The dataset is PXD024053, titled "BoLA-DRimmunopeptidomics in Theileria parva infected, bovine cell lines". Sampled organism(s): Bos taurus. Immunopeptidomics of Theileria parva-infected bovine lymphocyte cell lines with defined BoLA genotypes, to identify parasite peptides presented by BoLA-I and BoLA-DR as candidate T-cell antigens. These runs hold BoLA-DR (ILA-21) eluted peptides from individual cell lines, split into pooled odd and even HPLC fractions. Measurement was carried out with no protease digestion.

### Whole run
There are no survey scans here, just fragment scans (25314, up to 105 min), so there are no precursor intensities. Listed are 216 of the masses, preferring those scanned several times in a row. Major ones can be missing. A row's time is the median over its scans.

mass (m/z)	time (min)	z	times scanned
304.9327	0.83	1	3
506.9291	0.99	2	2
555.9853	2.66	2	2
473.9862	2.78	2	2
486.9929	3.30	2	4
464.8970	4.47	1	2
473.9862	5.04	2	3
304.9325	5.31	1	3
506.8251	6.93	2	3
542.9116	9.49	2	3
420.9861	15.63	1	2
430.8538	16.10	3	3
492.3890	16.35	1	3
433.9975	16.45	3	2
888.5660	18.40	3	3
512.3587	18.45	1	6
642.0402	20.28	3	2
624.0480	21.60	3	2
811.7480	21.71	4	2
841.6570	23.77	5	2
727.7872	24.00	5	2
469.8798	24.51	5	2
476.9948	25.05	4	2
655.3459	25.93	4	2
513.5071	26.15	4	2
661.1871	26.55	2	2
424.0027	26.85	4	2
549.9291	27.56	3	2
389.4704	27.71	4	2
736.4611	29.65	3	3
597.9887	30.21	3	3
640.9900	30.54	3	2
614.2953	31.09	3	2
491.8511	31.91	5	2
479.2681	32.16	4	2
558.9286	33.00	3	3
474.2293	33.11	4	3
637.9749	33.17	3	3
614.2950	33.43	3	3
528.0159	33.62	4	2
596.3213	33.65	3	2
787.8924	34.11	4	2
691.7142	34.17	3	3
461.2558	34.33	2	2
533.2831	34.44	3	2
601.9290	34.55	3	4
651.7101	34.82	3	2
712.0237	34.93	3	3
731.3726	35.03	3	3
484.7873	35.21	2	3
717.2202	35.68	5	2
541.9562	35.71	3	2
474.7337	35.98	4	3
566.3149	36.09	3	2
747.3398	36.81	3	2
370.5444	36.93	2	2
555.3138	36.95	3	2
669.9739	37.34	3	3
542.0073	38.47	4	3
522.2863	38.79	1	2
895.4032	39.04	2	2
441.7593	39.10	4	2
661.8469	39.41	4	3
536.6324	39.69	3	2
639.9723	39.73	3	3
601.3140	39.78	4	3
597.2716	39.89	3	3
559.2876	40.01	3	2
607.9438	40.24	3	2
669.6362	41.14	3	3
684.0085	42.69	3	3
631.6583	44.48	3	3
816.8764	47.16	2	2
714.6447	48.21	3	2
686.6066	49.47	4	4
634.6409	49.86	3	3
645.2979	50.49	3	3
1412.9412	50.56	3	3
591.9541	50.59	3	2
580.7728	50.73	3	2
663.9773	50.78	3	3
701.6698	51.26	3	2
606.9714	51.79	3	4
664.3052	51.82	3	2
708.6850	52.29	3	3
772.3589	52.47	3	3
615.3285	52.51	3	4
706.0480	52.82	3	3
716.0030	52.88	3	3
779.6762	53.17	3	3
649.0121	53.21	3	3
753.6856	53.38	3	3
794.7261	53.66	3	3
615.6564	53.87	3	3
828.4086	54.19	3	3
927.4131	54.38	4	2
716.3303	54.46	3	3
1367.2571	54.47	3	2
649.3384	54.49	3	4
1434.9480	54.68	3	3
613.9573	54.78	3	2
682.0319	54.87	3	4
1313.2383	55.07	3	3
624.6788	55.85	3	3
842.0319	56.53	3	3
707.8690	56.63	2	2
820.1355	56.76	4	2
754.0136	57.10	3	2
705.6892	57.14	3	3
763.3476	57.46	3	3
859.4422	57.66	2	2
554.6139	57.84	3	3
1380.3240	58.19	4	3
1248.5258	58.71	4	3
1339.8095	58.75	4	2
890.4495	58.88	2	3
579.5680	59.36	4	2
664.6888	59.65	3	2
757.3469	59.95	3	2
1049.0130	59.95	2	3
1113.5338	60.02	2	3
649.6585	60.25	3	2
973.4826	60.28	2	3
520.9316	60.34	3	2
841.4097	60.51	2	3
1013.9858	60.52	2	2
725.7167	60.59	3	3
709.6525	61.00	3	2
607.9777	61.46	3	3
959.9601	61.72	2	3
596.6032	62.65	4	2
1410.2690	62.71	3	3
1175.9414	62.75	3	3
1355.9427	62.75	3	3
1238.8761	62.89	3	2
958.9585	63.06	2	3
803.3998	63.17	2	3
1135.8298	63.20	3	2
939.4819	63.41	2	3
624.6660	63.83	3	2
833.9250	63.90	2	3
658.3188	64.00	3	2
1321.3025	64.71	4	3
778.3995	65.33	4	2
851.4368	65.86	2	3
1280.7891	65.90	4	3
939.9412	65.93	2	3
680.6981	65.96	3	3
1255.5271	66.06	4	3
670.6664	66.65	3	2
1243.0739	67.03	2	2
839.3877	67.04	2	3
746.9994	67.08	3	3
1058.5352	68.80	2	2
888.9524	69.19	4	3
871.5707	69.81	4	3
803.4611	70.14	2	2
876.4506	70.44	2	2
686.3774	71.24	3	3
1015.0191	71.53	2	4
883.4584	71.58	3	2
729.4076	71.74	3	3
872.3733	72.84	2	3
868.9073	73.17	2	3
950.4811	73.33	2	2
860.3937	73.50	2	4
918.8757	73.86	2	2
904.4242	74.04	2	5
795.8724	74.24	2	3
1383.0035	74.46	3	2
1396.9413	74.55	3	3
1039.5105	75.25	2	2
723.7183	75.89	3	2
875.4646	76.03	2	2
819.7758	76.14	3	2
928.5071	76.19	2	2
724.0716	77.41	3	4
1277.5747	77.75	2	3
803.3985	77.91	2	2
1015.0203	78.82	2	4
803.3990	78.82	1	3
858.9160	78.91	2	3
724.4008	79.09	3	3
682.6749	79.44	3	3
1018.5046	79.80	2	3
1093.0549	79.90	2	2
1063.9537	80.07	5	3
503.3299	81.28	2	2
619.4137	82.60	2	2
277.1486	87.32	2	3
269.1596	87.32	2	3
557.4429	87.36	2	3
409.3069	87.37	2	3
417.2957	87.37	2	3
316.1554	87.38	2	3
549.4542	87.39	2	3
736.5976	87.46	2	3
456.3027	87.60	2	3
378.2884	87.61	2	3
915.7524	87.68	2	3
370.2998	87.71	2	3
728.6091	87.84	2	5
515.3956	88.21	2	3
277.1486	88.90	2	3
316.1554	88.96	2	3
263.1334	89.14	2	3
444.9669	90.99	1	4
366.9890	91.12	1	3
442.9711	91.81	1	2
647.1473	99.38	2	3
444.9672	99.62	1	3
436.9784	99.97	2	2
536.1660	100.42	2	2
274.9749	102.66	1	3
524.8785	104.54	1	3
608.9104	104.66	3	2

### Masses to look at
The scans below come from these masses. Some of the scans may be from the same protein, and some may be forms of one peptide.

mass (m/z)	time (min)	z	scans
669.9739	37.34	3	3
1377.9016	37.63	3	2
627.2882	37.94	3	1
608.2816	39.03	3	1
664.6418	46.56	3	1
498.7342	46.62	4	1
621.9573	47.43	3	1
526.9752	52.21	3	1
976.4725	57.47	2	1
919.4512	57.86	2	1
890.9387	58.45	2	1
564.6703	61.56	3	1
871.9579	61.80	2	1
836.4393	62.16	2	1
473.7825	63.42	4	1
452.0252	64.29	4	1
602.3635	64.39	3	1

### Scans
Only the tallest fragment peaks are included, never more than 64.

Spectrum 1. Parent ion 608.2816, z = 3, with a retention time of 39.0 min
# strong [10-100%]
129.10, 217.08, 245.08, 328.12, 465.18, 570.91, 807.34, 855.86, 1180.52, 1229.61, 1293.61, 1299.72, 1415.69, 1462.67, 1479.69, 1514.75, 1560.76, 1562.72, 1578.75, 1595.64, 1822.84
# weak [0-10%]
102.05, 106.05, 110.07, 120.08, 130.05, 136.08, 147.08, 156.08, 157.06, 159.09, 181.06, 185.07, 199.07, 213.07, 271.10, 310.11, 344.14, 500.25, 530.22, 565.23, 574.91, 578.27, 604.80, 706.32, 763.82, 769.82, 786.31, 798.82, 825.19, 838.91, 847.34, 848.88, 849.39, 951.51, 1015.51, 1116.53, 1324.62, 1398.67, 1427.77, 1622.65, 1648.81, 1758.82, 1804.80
Candidate sequences:
#1 DEVWLRM[+15.9949]GNGALHGDH (99%)
Peak identities: y1 = 156.08 | y2 = 271.10 | y3 = 328.12 | y4 = 465.18 | y5 = 578.27 | y7 = 706.32 | y11 = 1180.52 | y12 = 1293.61 | y13 = 1479.69 | y14 = 1578.75 | b2 = 245.08 | b3 = 344.14 | b4 = 530.22 | y3-H2O = 310.11 | y11-CH4SO = 1116.53 | y12-CH4SO = 1229.61 | y13-CH4SO = 1415.69 | y13-NH3 = 1462.67 | y14-CH4SO = 1514.75 | a2 = 217.08 | E immonium = 102.05 | H immonium = 110.07 | W immonium = 159.09

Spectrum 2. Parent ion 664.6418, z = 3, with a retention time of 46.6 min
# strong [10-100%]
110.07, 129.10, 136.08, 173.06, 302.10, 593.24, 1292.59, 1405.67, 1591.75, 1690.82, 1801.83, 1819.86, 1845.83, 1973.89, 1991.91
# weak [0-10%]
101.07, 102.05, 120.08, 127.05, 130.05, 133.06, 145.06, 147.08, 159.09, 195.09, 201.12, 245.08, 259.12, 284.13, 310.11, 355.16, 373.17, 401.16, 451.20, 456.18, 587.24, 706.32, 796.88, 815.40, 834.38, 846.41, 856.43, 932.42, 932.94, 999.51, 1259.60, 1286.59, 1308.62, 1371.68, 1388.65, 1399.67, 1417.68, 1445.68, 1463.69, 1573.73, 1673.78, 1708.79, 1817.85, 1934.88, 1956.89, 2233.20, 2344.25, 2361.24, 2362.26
Candidate sequences:
#1 GDEVWLRMGNGALHGDHQ (99%)
Peak identities: y1 = 147.08 | y2 = 284.13 | y4 = 456.18 | y5 = 593.24 | y6 = 706.32 | y8 = 834.38 | y12 = 1292.59 | y13 = 1405.67 | y14 = 1591.75 | y15 = 1690.82 | y16 = 1819.86 | y17 = 1934.88 | b2 = 173.06 | b3 = 302.10 | b4 = 401.16 | b5 = 587.24 | b7 = 856.43 | b12 = 1286.59 | b13 = 1399.67 | b16 = 1708.79 | b17 = 1845.83 | y1-NH3 = 130.05 | y13-NH3 = 1388.65 | y14-H2O = 1573.73 | y15-NH3 = 1673.78 | y16-H2O = 1801.83 | a2 = 145.06 | a4 = 373.17 | a13 = 1371.68 | a17 = 1817.85 | parent = 1991.91 | internal HG = 195.09 | internal DE = 245.08 | internal HGD = 310.11 | Q immonium = 101.07 | E immonium = 102.05 | H immonium = 110.07 | W immonium = 159.09

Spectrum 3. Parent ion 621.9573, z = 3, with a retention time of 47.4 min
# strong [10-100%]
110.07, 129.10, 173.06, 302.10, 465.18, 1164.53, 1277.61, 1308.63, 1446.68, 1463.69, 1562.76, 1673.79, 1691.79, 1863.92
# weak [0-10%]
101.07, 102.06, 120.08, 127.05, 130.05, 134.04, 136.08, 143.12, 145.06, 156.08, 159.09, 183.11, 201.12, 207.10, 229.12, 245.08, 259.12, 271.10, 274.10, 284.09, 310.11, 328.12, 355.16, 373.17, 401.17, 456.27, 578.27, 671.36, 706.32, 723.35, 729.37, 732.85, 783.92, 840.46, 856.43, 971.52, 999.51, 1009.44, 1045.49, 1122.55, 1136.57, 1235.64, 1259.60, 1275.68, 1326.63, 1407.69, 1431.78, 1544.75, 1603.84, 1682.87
Relative to scan 2, the neutral mass is about 128.05 Da lighter. Recurring here: that scan's b2, b3, b4 and b7. Shifted by that mass: that scan's y2 to 156.08 (y1 here), y4 to 328.12 (y3 here), y5 to 465.18 (y4 here), y6 to 578.27 (y5 here), y8 to 706.32 (y7 here).
Candidate sequences:
#1 GDEVWLRMGNGALHGDH (99%)
Peak identities: y1 = 156.08 | y2 = 271.10 | y3 = 328.12 | y4 = 465.18 | y5 = 578.27 | y7 = 706.32 | y11 = 1164.53 | y12 = 1277.61 | y13 = 1463.69 | y14 = 1562.76 | y15 = 1691.79 | b2 = 173.06 | b3 = 302.10 | b4 = 401.17 | b7 = 856.43 | y2-H2O(2+) = 127.05 | y3-H2O = 310.11 | y12-H2O = 1259.60 | y13-NH3 = 1446.68 | y13-H2O(2+) = 723.35 | y14-H2O = 1544.75 | y15-H2O = 1673.79 | b3-H2O = 284.09 | a2 = 145.06 | a3 = 274.10 | a4 = 373.17 | internal EV-CO = 201.12 | internal EV = 229.12 | internal DE = 245.08 | internal WLR = 456.27 | E immonium = 102.06 | H immonium = 110.07 | W immonium = 159.09

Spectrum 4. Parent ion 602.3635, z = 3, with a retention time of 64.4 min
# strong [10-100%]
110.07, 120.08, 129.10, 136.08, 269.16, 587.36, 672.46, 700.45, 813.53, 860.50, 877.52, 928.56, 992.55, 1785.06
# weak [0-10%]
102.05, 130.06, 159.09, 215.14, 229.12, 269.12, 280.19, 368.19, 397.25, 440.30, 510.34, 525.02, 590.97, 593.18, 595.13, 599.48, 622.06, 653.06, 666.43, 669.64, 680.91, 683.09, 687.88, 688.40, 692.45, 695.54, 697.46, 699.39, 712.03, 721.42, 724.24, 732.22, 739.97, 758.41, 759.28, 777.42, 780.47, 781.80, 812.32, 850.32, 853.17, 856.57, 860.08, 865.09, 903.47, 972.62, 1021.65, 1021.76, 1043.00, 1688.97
Candidate sequences:
#1 LRGLFIIDPNGVIKHL (99%)
Peak identities: y2 = 269.16 | y3 = 397.25 | y4 = 510.34 | y6 = 666.43 | y7 = 780.47 | y8 = 877.52 | y9 = 992.55 | b4 = 440.30 | b5 = 587.36 | b6 = 700.45 | b7 = 813.53 | b8 = 928.56 | y8-NH3 = 860.50 | a6 = 672.46 | internal ID = 229.12 | internal PNG = 269.12 | internal PNGV = 368.19 | H immonium = 110.07 | F immonium = 120.08

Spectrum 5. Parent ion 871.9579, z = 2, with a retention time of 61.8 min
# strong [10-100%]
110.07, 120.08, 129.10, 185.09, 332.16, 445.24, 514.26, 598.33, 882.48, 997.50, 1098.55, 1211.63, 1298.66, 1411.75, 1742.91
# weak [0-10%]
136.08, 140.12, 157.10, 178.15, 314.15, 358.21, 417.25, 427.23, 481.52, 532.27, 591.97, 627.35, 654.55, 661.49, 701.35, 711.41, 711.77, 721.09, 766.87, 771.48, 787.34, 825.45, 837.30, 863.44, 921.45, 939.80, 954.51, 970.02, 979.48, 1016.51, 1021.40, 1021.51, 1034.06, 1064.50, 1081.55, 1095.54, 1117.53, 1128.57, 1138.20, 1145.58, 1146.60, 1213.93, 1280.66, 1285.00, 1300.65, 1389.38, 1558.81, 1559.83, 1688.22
Candidate sequences:
#1 SPFLSITDGNLPGTRPA (99%)
Peak identities: y6 = 598.33 | y7 = 711.41 | y8 = 825.45 | y9 = 882.48 | y10 = 997.50 | y11 = 1098.55 | y12 = 1211.63 | y13 = 1298.66 | y14 = 1411.75 | y15 = 1558.81 | b2 = 185.09 | b3 = 332.16 | b4 = 445.24 | b5 = 532.27 | b11 = 1145.58 | y13-H2O = 1280.66 | b3-H2O = 314.15 | b4-H2O = 427.23 | b5-H2O = 514.26 | b6-H2O = 627.35 | a2 = 157.10 | a4 = 417.25 | parent-NH3(2+) = 863.44 | internal PFL = 358.21 | F immonium = 120.08

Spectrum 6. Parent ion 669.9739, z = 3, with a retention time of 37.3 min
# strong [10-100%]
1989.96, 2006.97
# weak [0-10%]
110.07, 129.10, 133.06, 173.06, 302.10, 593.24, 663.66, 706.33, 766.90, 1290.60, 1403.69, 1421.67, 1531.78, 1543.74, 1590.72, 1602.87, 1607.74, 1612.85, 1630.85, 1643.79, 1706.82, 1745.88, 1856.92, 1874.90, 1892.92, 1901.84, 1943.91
Against scan 2, the neutral mass is about 16.00 Da heavier. Shared peaks include scan 2's b2, b3, y5 and y6. Shifted by that mass: scan 2's y13 to 1421.67, y14 to 1607.74, y15 to 1706.82.
Candidate sequences:
#1 GDEVWLRM[+15.9949]GNGALHGDHQ (90%)
Peak identities: y5 = 593.24 | y6 = 706.33 | y13 = 1421.67 | y14 = 1607.74 | y15 = 1706.82 | b2 = 173.06 | b3 = 302.10 | y14-CH4SO = 1543.74 | y14-NH3 = 1590.72 | H immonium = 110.07

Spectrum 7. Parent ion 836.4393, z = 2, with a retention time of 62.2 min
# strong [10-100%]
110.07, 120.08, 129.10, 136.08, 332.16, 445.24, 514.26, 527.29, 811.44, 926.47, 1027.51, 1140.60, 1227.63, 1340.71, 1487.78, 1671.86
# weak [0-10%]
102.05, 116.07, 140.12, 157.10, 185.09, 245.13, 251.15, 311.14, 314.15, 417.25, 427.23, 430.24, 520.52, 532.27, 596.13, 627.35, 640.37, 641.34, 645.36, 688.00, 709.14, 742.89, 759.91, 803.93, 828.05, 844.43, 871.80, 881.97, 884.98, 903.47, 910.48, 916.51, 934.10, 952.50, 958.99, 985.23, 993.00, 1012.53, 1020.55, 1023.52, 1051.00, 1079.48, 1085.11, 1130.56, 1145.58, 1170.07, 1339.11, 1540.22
Relative to scan 5, this peptide measures about 71.04 Da lighter. Recurring here: that scan's b2, b3, b4, b5 and b11. Moved by the same mass: scan 5's y6 to 527.29 (y5 here), y7 to 640.37 (y6 here), y9 to 811.44 (y8 here), y10 to 926.47 (y9 here), y11 to 1027.51 (y10 here).
Candidate sequences:
#1 SPFLSITDGNLPGTRP (99%)
Peak identities: y1 = 116.07 | y4 = 430.24 | y5 = 527.29 | y6 = 640.37 | y8 = 811.44 | y9 = 926.47 | y10 = 1027.51 | y10(2+) = 514.26 | y11 = 1140.60 | y12 = 1227.63 | y13 = 1340.71 | y14 = 1487.78 | b2 = 185.09 | b3 = 332.16 | b4 = 445.24 | b5 = 532.27 | b6 = 645.36 | b11 = 1145.58 | b3-H2O = 314.15 | b4-H2O = 427.23 | b6-H2O = 627.35 | a2 = 157.10 | a4 = 417.25 | parent = 1671.86 | internal PF = 245.13 | F immonium = 120.08

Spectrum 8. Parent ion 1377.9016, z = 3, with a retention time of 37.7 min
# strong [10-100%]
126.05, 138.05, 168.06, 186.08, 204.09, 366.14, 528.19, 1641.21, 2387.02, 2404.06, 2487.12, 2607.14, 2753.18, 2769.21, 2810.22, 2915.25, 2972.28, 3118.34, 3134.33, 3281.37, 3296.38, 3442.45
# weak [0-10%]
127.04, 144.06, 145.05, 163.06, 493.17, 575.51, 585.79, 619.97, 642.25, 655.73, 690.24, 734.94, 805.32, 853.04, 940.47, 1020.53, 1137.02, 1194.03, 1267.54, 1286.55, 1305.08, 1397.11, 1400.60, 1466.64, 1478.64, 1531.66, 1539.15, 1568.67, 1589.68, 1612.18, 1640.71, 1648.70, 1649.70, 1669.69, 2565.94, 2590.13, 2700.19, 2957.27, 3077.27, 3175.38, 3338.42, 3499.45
Candidate sequences: no peptide assigned

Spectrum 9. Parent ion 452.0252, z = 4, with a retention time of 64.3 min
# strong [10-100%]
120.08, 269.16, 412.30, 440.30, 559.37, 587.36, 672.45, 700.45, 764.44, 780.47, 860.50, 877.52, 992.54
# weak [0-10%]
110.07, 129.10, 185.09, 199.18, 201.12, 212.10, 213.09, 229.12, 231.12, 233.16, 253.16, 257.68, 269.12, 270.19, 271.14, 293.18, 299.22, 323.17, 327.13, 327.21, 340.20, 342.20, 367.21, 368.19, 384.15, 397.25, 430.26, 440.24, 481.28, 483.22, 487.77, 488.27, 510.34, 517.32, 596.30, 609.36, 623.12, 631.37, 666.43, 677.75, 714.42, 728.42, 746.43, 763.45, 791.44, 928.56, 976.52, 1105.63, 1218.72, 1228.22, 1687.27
The same neutral mass as scan 4, at another charge and at about the same time. Shared peaks include that scan's b8, y2, y3, y4, y6, y7, y8 and y9.
Candidate sequences:
#1 LRGLFIIDPNGVIKHL (99%)
Peak identities: y2 = 269.16 | y3 = 397.25 | y4 = 510.34 | y6 = 666.43 | y7 = 780.47 | y8 = 877.52 | y8(3+) = 293.18 | y9 = 992.54 | y10 = 1105.63 | y11 = 1218.72 | b2 = 270.19 | b3 = 327.21 | b4 = 440.30 | b5 = 587.36 | b6 = 700.45 | b8 = 928.56 | y7-NH3 = 763.45 | y8-NH3 = 860.50 | y9-H2O(2+) = 487.77 | y9-NH3(2+) = 488.27 | b2-NH3 = 253.16 | a3 = 299.22 | a4 = 412.30 | a5 = 559.37 | a6 = 672.45 | internal DP-CO = 185.09 | internal ID-CO = 201.12 | internal PN = 212.10 | internal DP = 213.09 | internal ID = 229.12 | internal PNG = 269.12 | internal NGV = 271.14 | internal DPN = 327.13 | internal IID = 342.20 | internal PNGV = 368.19 | internal DPNG = 384.15 | internal PNGVI = 481.28 | H immonium = 110.07 | F immonium = 120.08

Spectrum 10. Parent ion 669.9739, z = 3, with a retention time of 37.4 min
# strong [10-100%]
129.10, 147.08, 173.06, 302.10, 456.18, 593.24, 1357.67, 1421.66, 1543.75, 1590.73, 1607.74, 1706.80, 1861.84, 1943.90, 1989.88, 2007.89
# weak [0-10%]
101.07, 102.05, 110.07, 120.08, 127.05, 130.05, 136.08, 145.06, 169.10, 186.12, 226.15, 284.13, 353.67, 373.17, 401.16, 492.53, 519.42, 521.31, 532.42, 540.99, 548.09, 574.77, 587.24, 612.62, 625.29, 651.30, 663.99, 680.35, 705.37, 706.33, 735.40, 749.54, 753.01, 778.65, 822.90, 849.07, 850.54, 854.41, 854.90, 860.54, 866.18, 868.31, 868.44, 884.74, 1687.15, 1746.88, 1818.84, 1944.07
The same precursor as scan 6 and at about the same time. Recurring here: that scan's b2, b3, y5, y6, y13, y14 and y15.
Candidate sequences:
#1 GDEVWLRM[+15.9949]GNGALHGDHQ (99%)
Peak identities: y1 = 147.08 | y2 = 284.13 | y4 = 456.18 | y5 = 593.24 | y6 = 706.33 | y6(2+) = 353.67 | y13 = 1421.66 | y14 = 1607.74 | y15 = 1706.80 | y16(3+) = 612.62 | b2 = 173.06 | b3 = 302.10 | b4 = 401.16 | b5 = 587.24 | b17 = 1861.84 | y1-NH3 = 130.05 | y13-CH4SO = 1357.67 | y14-CH4SO = 1543.75 | y14-NH3 = 1590.73 | y16-NH3 = 1818.84 | a2 = 145.06 | a4 = 373.17 | Q immonium = 101.07 | E immonium = 102.05 | H immonium = 110.07

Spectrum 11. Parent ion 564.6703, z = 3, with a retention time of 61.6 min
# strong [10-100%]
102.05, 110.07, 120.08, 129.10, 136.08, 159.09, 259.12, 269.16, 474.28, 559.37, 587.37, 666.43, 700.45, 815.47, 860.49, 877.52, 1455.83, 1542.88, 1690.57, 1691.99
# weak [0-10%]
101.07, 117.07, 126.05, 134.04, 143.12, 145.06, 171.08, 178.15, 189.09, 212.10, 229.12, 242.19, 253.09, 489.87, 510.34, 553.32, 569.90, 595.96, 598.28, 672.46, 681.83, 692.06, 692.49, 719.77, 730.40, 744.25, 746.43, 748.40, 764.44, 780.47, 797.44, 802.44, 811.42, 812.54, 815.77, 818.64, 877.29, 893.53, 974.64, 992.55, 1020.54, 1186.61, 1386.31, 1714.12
Relative to scan 4, this peptide measures about 113.08 Da lighter. Recurring here: scan 4's y2, y4, y6, y7, y8 and y9. Shifted by that mass: that scan's b5 to 474.28 (b4 here), b6 to 587.37 (b5 here), b7 to 700.45 (b6 here), b8 to 815.47 (b7 here).
Candidate sequences:
#1 RGLFIIDPNGVIKHL (99%)
Peak identities: y2 = 269.16 | y4 = 510.34 | y6 = 666.43 | y7 = 780.47 | y8 = 877.52 | y9 = 992.55 | y10(2+) = 553.32 | b4 = 474.28 | b5 = 587.37 | b6 = 700.45 | b7 = 815.47 | y8-NH3 = 860.49 | b14-H2O = 1542.88 | a5 = 559.37 | a6 = 672.46 | parent = 1691.99 | internal PN = 212.10 | internal ID = 229.12 | internal IK = 242.19 | H immonium = 110.07 | F immonium = 120.08

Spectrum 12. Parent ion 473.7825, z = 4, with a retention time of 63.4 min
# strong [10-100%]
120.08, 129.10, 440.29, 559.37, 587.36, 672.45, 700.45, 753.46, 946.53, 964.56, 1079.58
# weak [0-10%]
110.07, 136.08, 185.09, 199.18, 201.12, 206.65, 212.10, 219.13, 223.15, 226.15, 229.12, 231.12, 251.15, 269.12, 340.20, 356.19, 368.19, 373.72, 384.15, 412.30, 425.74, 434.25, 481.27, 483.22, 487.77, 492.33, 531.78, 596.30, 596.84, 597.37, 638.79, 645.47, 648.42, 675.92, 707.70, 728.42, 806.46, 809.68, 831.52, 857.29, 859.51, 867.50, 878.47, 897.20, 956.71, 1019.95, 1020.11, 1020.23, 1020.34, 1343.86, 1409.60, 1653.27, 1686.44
Compared with scan 9, this peptide measures about 87.03 Da heavier. The peaks in common include scan 9's b4, b5 and b6. Shifted by that mass: scan 9's y2 to 356.19 (y3 here), y4 to 597.37 (y5 here), y6 to 753.46 (y7 here), y7 to 867.50 (y8 here), y8 to 964.56 (y9 here).
Candidate sequences:
#1 LRGLFIIDPNGVIKHLS (99%)
Peak identities: y2 = 219.13 | y3 = 356.19 | y5 = 597.37 | y7 = 753.46 | y8 = 867.50 | y8(2+) = 434.25 | y9 = 964.56 | y10 = 1079.58 | y11(2+) = 596.84 | b4 = 440.29 | b5 = 587.36 | b6 = 700.45 | y2-H2O = 201.12 | y8-NH3(2+) = 425.74 | y10-NH3(2+) = 531.78 | a4 = 412.30 | a5 = 559.37 | a6 = 672.45 | internal PN = 212.10 | internal HL-CO = 223.15 | internal ID = 229.12 | internal HL = 251.15 | internal PNG = 269.12 | internal PNGV = 368.19 | internal DPNG = 384.15 | internal PNGVI = 481.27 | internal IKHL = 492.33 | H immonium = 110.07 | F immonium = 120.08

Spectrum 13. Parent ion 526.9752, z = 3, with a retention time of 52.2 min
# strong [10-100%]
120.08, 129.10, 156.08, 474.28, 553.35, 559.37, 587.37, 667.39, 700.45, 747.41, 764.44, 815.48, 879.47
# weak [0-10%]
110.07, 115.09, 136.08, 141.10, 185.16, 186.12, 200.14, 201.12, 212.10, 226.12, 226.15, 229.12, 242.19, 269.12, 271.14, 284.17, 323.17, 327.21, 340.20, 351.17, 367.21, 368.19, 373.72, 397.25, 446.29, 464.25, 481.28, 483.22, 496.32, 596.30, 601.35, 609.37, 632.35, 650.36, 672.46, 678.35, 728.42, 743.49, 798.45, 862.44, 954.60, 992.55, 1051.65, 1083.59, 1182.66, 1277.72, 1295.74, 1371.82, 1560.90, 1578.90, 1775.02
Against scan 11, this peptide measures about 113.09 Da lighter. Shared peaks include that scan's b4, b5, b6 and b7. Shifted by that mass: scan 11's y2 to 156.08 (y1 here), y4 to 397.25 (y3 here), y6 to 553.35 (y5 here), y7 to 667.39 (y6 here), y8 to 764.44 (y7 here).
Candidate sequences:
#1 RGLFIIDPNGVIKH (99%)
Peak identities: y1 = 156.08 | y2 = 284.17 | y3 = 397.25 | y4 = 496.32 | y5 = 553.35 | y6 = 667.39 | y7 = 764.44 | y8 = 879.47 | y9 = 992.55 | b3 = 327.21 | b4 = 474.28 | b5 = 587.37 | b6 = 700.45 | b7 = 815.48 | b10 = 1083.59 | b11 = 1182.66 | b12 = 1295.74 | y6-NH3 = 650.36 | y7-NH3 = 747.41 | y8-NH3 = 862.44 | b7-NH3 = 798.45 | a4 = 446.29 | a5 = 559.37 | a6 = 672.46 | parent = 1578.90 | internal ID-CO = 201.12 | internal PN = 212.10 | internal ID = 229.12 | internal IK = 242.19 | internal PNG = 269.12 | internal NGV = 271.14 | internal PNGV = 368.19 | internal PNGVI = 481.28 | internal PNGVIK = 609.37 | H immonium = 110.07 | F immonium = 120.08

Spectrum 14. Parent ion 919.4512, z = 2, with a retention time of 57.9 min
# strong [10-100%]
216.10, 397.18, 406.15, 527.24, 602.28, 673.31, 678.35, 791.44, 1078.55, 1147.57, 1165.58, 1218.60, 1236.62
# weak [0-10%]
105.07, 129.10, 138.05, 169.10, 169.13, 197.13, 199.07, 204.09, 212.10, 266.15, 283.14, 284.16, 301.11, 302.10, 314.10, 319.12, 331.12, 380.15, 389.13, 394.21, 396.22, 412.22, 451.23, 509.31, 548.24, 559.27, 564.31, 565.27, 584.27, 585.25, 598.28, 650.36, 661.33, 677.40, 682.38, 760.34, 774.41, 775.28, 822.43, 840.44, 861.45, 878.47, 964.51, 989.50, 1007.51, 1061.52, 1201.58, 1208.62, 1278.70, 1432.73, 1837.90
Candidate sequences:
#1 NPANPAILSEASAPVSQDG (99%)
Peak identities: y3 = 319.12 | y4 = 406.15 | y6 = 602.28 | y7 = 673.31 | y8 = 760.34 | b2 = 212.10 | b3 = 283.14 | b4 = 397.18 | b6 = 565.27 | b7 = 678.35 | b8 = 791.44 | b9 = 878.47 | b10 = 1007.51 | b11 = 1078.55 | b12 = 1165.58 | b13 = 1236.62 | b15 = 1432.73 | y3-H2O = 301.11 | y3-NH3 = 302.10 | y4-NH3 = 389.13 | y6-H2O = 584.27 | y6-NH3 = 585.25 | b4-NH3 = 380.15 | b6-NH3 = 548.24 | b7-NH3 = 661.33 | b8-NH3 = 774.41 | b9-NH3 = 861.45 | b10-H2O = 989.50 | b11-NH3 = 1061.52 | b12-H2O = 1147.57 | b13-H2O = 1218.60 | a7 = 650.36 | a13 = 1208.62 | parent = 1837.90 | internal PA = 169.10 | internal PV-CO = 169.13 | internal PV = 197.13 | internal SQ = 216.10 | internal PVS-H2O = 266.15 | internal PVS = 284.16 | internal SQD = 331.12 | internal NPAI = 396.22 | internal PVSQ = 412.22 | internal PANPA = 451.23 | internal PVSQD = 527.24 | internal PANPAI = 564.31

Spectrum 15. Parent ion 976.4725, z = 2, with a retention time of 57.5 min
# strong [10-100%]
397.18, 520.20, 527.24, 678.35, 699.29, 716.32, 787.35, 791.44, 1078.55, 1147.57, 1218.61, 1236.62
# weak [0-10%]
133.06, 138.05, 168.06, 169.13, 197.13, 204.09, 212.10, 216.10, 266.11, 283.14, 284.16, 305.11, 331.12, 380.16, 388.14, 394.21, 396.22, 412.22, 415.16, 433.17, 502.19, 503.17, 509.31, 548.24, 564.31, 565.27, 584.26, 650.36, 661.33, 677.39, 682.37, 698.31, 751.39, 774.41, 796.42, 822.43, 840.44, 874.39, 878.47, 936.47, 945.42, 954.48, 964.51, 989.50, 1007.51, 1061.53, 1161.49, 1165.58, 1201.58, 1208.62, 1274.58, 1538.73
Relative to scan 14, this peptide measures about 114.04 Da heavier. Shared peaks include scan 14's b6, b7, b8, b9, b10, b11, b12 and b13. Shifted by that mass: that scan's y3 to 433.17 (y4 here), y4 to 520.20 (y5 here), y6 to 716.32 (y7 here), y7 to 787.35 (y8 here), y8 to 874.39 (y9 here).
Candidate sequences:
#1 NPANPAILSEASAPVSQDGN (99%)
Peak identities: y1 = 133.06 | y3 = 305.11 | y4 = 433.17 | y5 = 520.20 | y7 = 716.32 | y8 = 787.35 | y9 = 874.39 | y10 = 945.42 | y12 = 1161.49 | y13 = 1274.58 | b2 = 212.10 | b3 = 283.14 | b4 = 397.18 | b6 = 565.27 | b7 = 678.35 | b8 = 791.44 | b9 = 878.47 | b10 = 1007.51 | b11 = 1078.55 | b12 = 1165.58 | b13 = 1236.62 | y4-H2O = 415.16 | y5-H2O = 502.19 | y5-NH3 = 503.17 | y7-H2O = 698.31 | y7-NH3 = 699.29 | y16-NH3 = 1538.73 | b3-NH3 = 266.11 | b4-NH3 = 380.16 | b6-NH3 = 548.24 | b7-NH3 = 661.33 | b8-NH3 = 774.41 | b10-H2O = 989.50 | b11-NH3 = 1061.53 | b12-H2O = 1147.57 | b13-H2O = 1218.61 | a7 = 650.36 | a13 = 1208.62 | internal PV-CO = 169.13 | internal PV = 197.13 | internal SQ = 216.10 | internal PVS = 284.16 | internal SQD = 331.12 | internal SQDG = 388.14 | internal NPAI = 396.22 | internal PVSQ = 412.22 | internal PVSQD = 527.24 | internal PANPAI = 564.31 | internal PVSQDG = 584.26

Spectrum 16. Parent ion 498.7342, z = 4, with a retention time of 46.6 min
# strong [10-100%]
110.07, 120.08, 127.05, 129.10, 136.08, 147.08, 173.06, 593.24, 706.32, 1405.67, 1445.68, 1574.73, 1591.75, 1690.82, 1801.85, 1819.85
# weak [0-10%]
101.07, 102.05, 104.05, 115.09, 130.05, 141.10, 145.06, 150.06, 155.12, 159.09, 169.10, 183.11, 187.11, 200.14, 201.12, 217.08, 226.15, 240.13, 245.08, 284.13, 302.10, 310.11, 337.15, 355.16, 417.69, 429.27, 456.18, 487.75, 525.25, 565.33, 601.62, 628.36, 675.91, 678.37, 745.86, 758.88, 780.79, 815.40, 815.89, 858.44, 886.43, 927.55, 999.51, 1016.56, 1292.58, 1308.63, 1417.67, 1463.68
Same neutral mass as scan 2, at another charge and at about the same time. Shared peaks include that scan's y4, y5, y6, y12, y13, y14, y15 and y16.
Candidate sequences:
#1 GDEVWLRMGNGALHGDHQ (99%)
Peak identities: y1 = 147.08 | y2 = 284.13 | y4 = 456.18 | y5 = 593.24 | y6 = 706.32 | y8(2+) = 417.69 | y12 = 1292.58 | y13 = 1405.67 | y14 = 1591.75 | y15 = 1690.82 | y16 = 1819.85 | b2 = 173.06 | b3 = 302.10 | y1-NH3 = 130.05 | y14-NH3 = 1574.73 | y16-H2O = 1801.85 | a2 = 145.06 | internal DE-CO = 217.08 | internal DE = 245.08 | internal HGD = 310.11 | Q immonium = 101.07 | E immonium = 102.05 | M immonium = 104.05 | H immonium = 110.07 | W immonium = 159.09

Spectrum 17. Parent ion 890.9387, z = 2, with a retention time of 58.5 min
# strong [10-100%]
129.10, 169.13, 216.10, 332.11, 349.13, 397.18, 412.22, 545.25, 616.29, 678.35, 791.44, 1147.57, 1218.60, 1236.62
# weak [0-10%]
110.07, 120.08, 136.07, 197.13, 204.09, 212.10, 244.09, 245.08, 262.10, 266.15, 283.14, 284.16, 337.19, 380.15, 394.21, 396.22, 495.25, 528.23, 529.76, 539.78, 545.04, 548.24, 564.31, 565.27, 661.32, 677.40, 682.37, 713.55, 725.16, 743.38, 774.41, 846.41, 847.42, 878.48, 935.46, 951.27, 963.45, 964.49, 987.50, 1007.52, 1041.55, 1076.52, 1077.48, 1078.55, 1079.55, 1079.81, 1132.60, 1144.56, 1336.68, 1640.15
Relative to scan 14, this peptide measures about 57.02 Da lighter. Shared peaks include scan 14's b4, b6, b7, b8, b9, b10, b11 and b13. Moved by the same mass: scan 14's y3 to 262.10 (y2 here), y4 to 349.13 (y3 here), y6 to 545.25 (y5 here), y7 to 616.29 (y6 here).
Candidate sequences:
#1 NPANPAILSEASAPVSQD (99%)
Peak identities: y2 = 262.10 | y3 = 349.13 | y5 = 545.25 | y6 = 616.29 | b2 = 212.10 | b3 = 283.14 | b4 = 397.18 | b6 = 565.27 | b7 = 678.35 | b8 = 791.44 | b9 = 878.48 | b10 = 1007.52 | b11 = 1078.55 | b13 = 1236.62 | y2-H2O = 244.09 | y2-NH3 = 245.08 | y3-NH3 = 332.11 | y5-NH3 = 528.23 | b4-NH3 = 380.15 | b6-NH3 = 548.24 | b7-NH3 = 661.32 | b8-NH3 = 774.41 | b12-H2O = 1147.57 | b13-H2O = 1218.60 | internal PV-CO = 169.13 | internal PV = 197.13 | internal SQ = 216.10 | internal PVS-H2O = 266.15 | internal PVS = 284.16 | internal NPAI = 396.22 | internal PVSQ = 412.22 | internal PANPAI = 564.31

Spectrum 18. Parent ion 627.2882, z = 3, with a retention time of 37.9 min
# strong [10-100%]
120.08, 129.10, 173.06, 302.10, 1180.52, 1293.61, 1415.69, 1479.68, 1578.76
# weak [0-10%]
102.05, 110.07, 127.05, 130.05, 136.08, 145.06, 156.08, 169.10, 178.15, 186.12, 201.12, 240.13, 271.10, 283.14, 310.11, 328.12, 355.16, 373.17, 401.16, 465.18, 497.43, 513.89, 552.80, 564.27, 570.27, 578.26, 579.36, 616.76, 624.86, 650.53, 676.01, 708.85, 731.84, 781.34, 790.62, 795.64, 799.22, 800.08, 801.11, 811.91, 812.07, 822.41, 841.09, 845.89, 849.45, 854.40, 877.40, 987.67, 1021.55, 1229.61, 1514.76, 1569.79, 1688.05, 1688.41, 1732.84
Compared with scan 3, this peptide measures about 15.99 Da heavier. Recurring here: that scan's b2, b3, b4, y1, y2, y3, y4 and y5. Shifted by that mass: scan 3's y11 to 1180.52, y12 to 1293.61, y13 to 1479.68, y14 to 1578.76.
Candidate sequences:
#1 GDEVWLRM[+15.9949]GNGALHGDH (99%)
Peak identities: y1 = 156.08 | y2 = 271.10 | y3 = 328.12 | y4 = 465.18 | y5 = 578.26 | y9 = 877.40 | y11 = 1180.52 | y12 = 1293.61 | y13 = 1479.68 | y14 = 1578.76 | y15(2+) = 854.40 | b2 = 173.06 | b3 = 302.10 | b4 = 401.16 | y2-H2O(2+) = 127.05 | y3-H2O = 310.11 | y12-CH4SO = 1229.61 | y13-CH4SO = 1415.69 | y13-NH3(2+) = 731.84 | y14-CH4SO = 1514.76 | y15-CH4SO(2+) = 822.41 | y15-NH3(2+) = 845.89 | a2 = 145.06 | a4 = 373.17 | E immonium = 102.05 | H immonium = 110.07

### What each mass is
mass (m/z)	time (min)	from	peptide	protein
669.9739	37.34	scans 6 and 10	GDEVWLRM[+15.9949]GNGALHGDHQ	C1QTNF3
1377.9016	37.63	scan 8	unknown	-
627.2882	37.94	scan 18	GDEVWLRM[+15.9949]GNGALHGDH	C1QTNF3
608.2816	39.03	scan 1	DEVWLRM[+15.9949]GNGALHGDH	C1QTNF3
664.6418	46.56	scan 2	GDEVWLRMGNGALHGDHQ	C1QTNF3
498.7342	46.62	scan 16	GDEVWLRMGNGALHGDHQ	C1QTNF3
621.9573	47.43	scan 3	GDEVWLRMGNGALHGDH	C1QTNF3
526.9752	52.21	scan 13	RGLFIIDPNGVIKH	PRDX3
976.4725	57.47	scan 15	NPANPAILSEASAPVSQDGN	SDCBP
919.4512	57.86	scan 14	NPANPAILSEASAPVSQDG	SDCBP
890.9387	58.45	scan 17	NPANPAILSEASAPVSQD	SDCBP
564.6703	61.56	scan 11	RGLFIIDPNGVIKHL	PRDX3
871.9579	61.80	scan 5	SPFLSITDGNLPGTRPA	MLF2
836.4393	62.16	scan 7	SPFLSITDGNLPGTRP	MLF2
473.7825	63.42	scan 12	LRGLFIIDPNGVIKHLS	PRDX3
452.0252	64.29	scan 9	LRGLFIIDPNGVIKHL	PRDX3
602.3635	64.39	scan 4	LRGLFIIDPNGVIKHL	PRDX3

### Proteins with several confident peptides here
- Scans 1, 2, 3, 6, 10, 16 and 18: 3 peptides of Complement C1q tumor necrosis factor-related protein 3 (C1QTNF3, F6RQN4). These scans cover residues 288-305 of its 319 residues.
- Scans 4, 9, 11, 12 and 13: 4 peptides of Thioredoxin-dependent peroxide reductase, mitochondrial (PRDX3, P35705). These scans cover residues 184-200 of its 257 residues.
- Scans 5 and 7: 2 peptides of Myeloid leukemia factor 2 (MLF2, F1MYV8). These scans cover residues 38-54 of its 252 residues.
- Scans 14, 15 and 17: 3 peptides of Syndecan binding protein (SDCBP, A0AAA9SP21). These scans cover residues 87-106 of its 360 residues.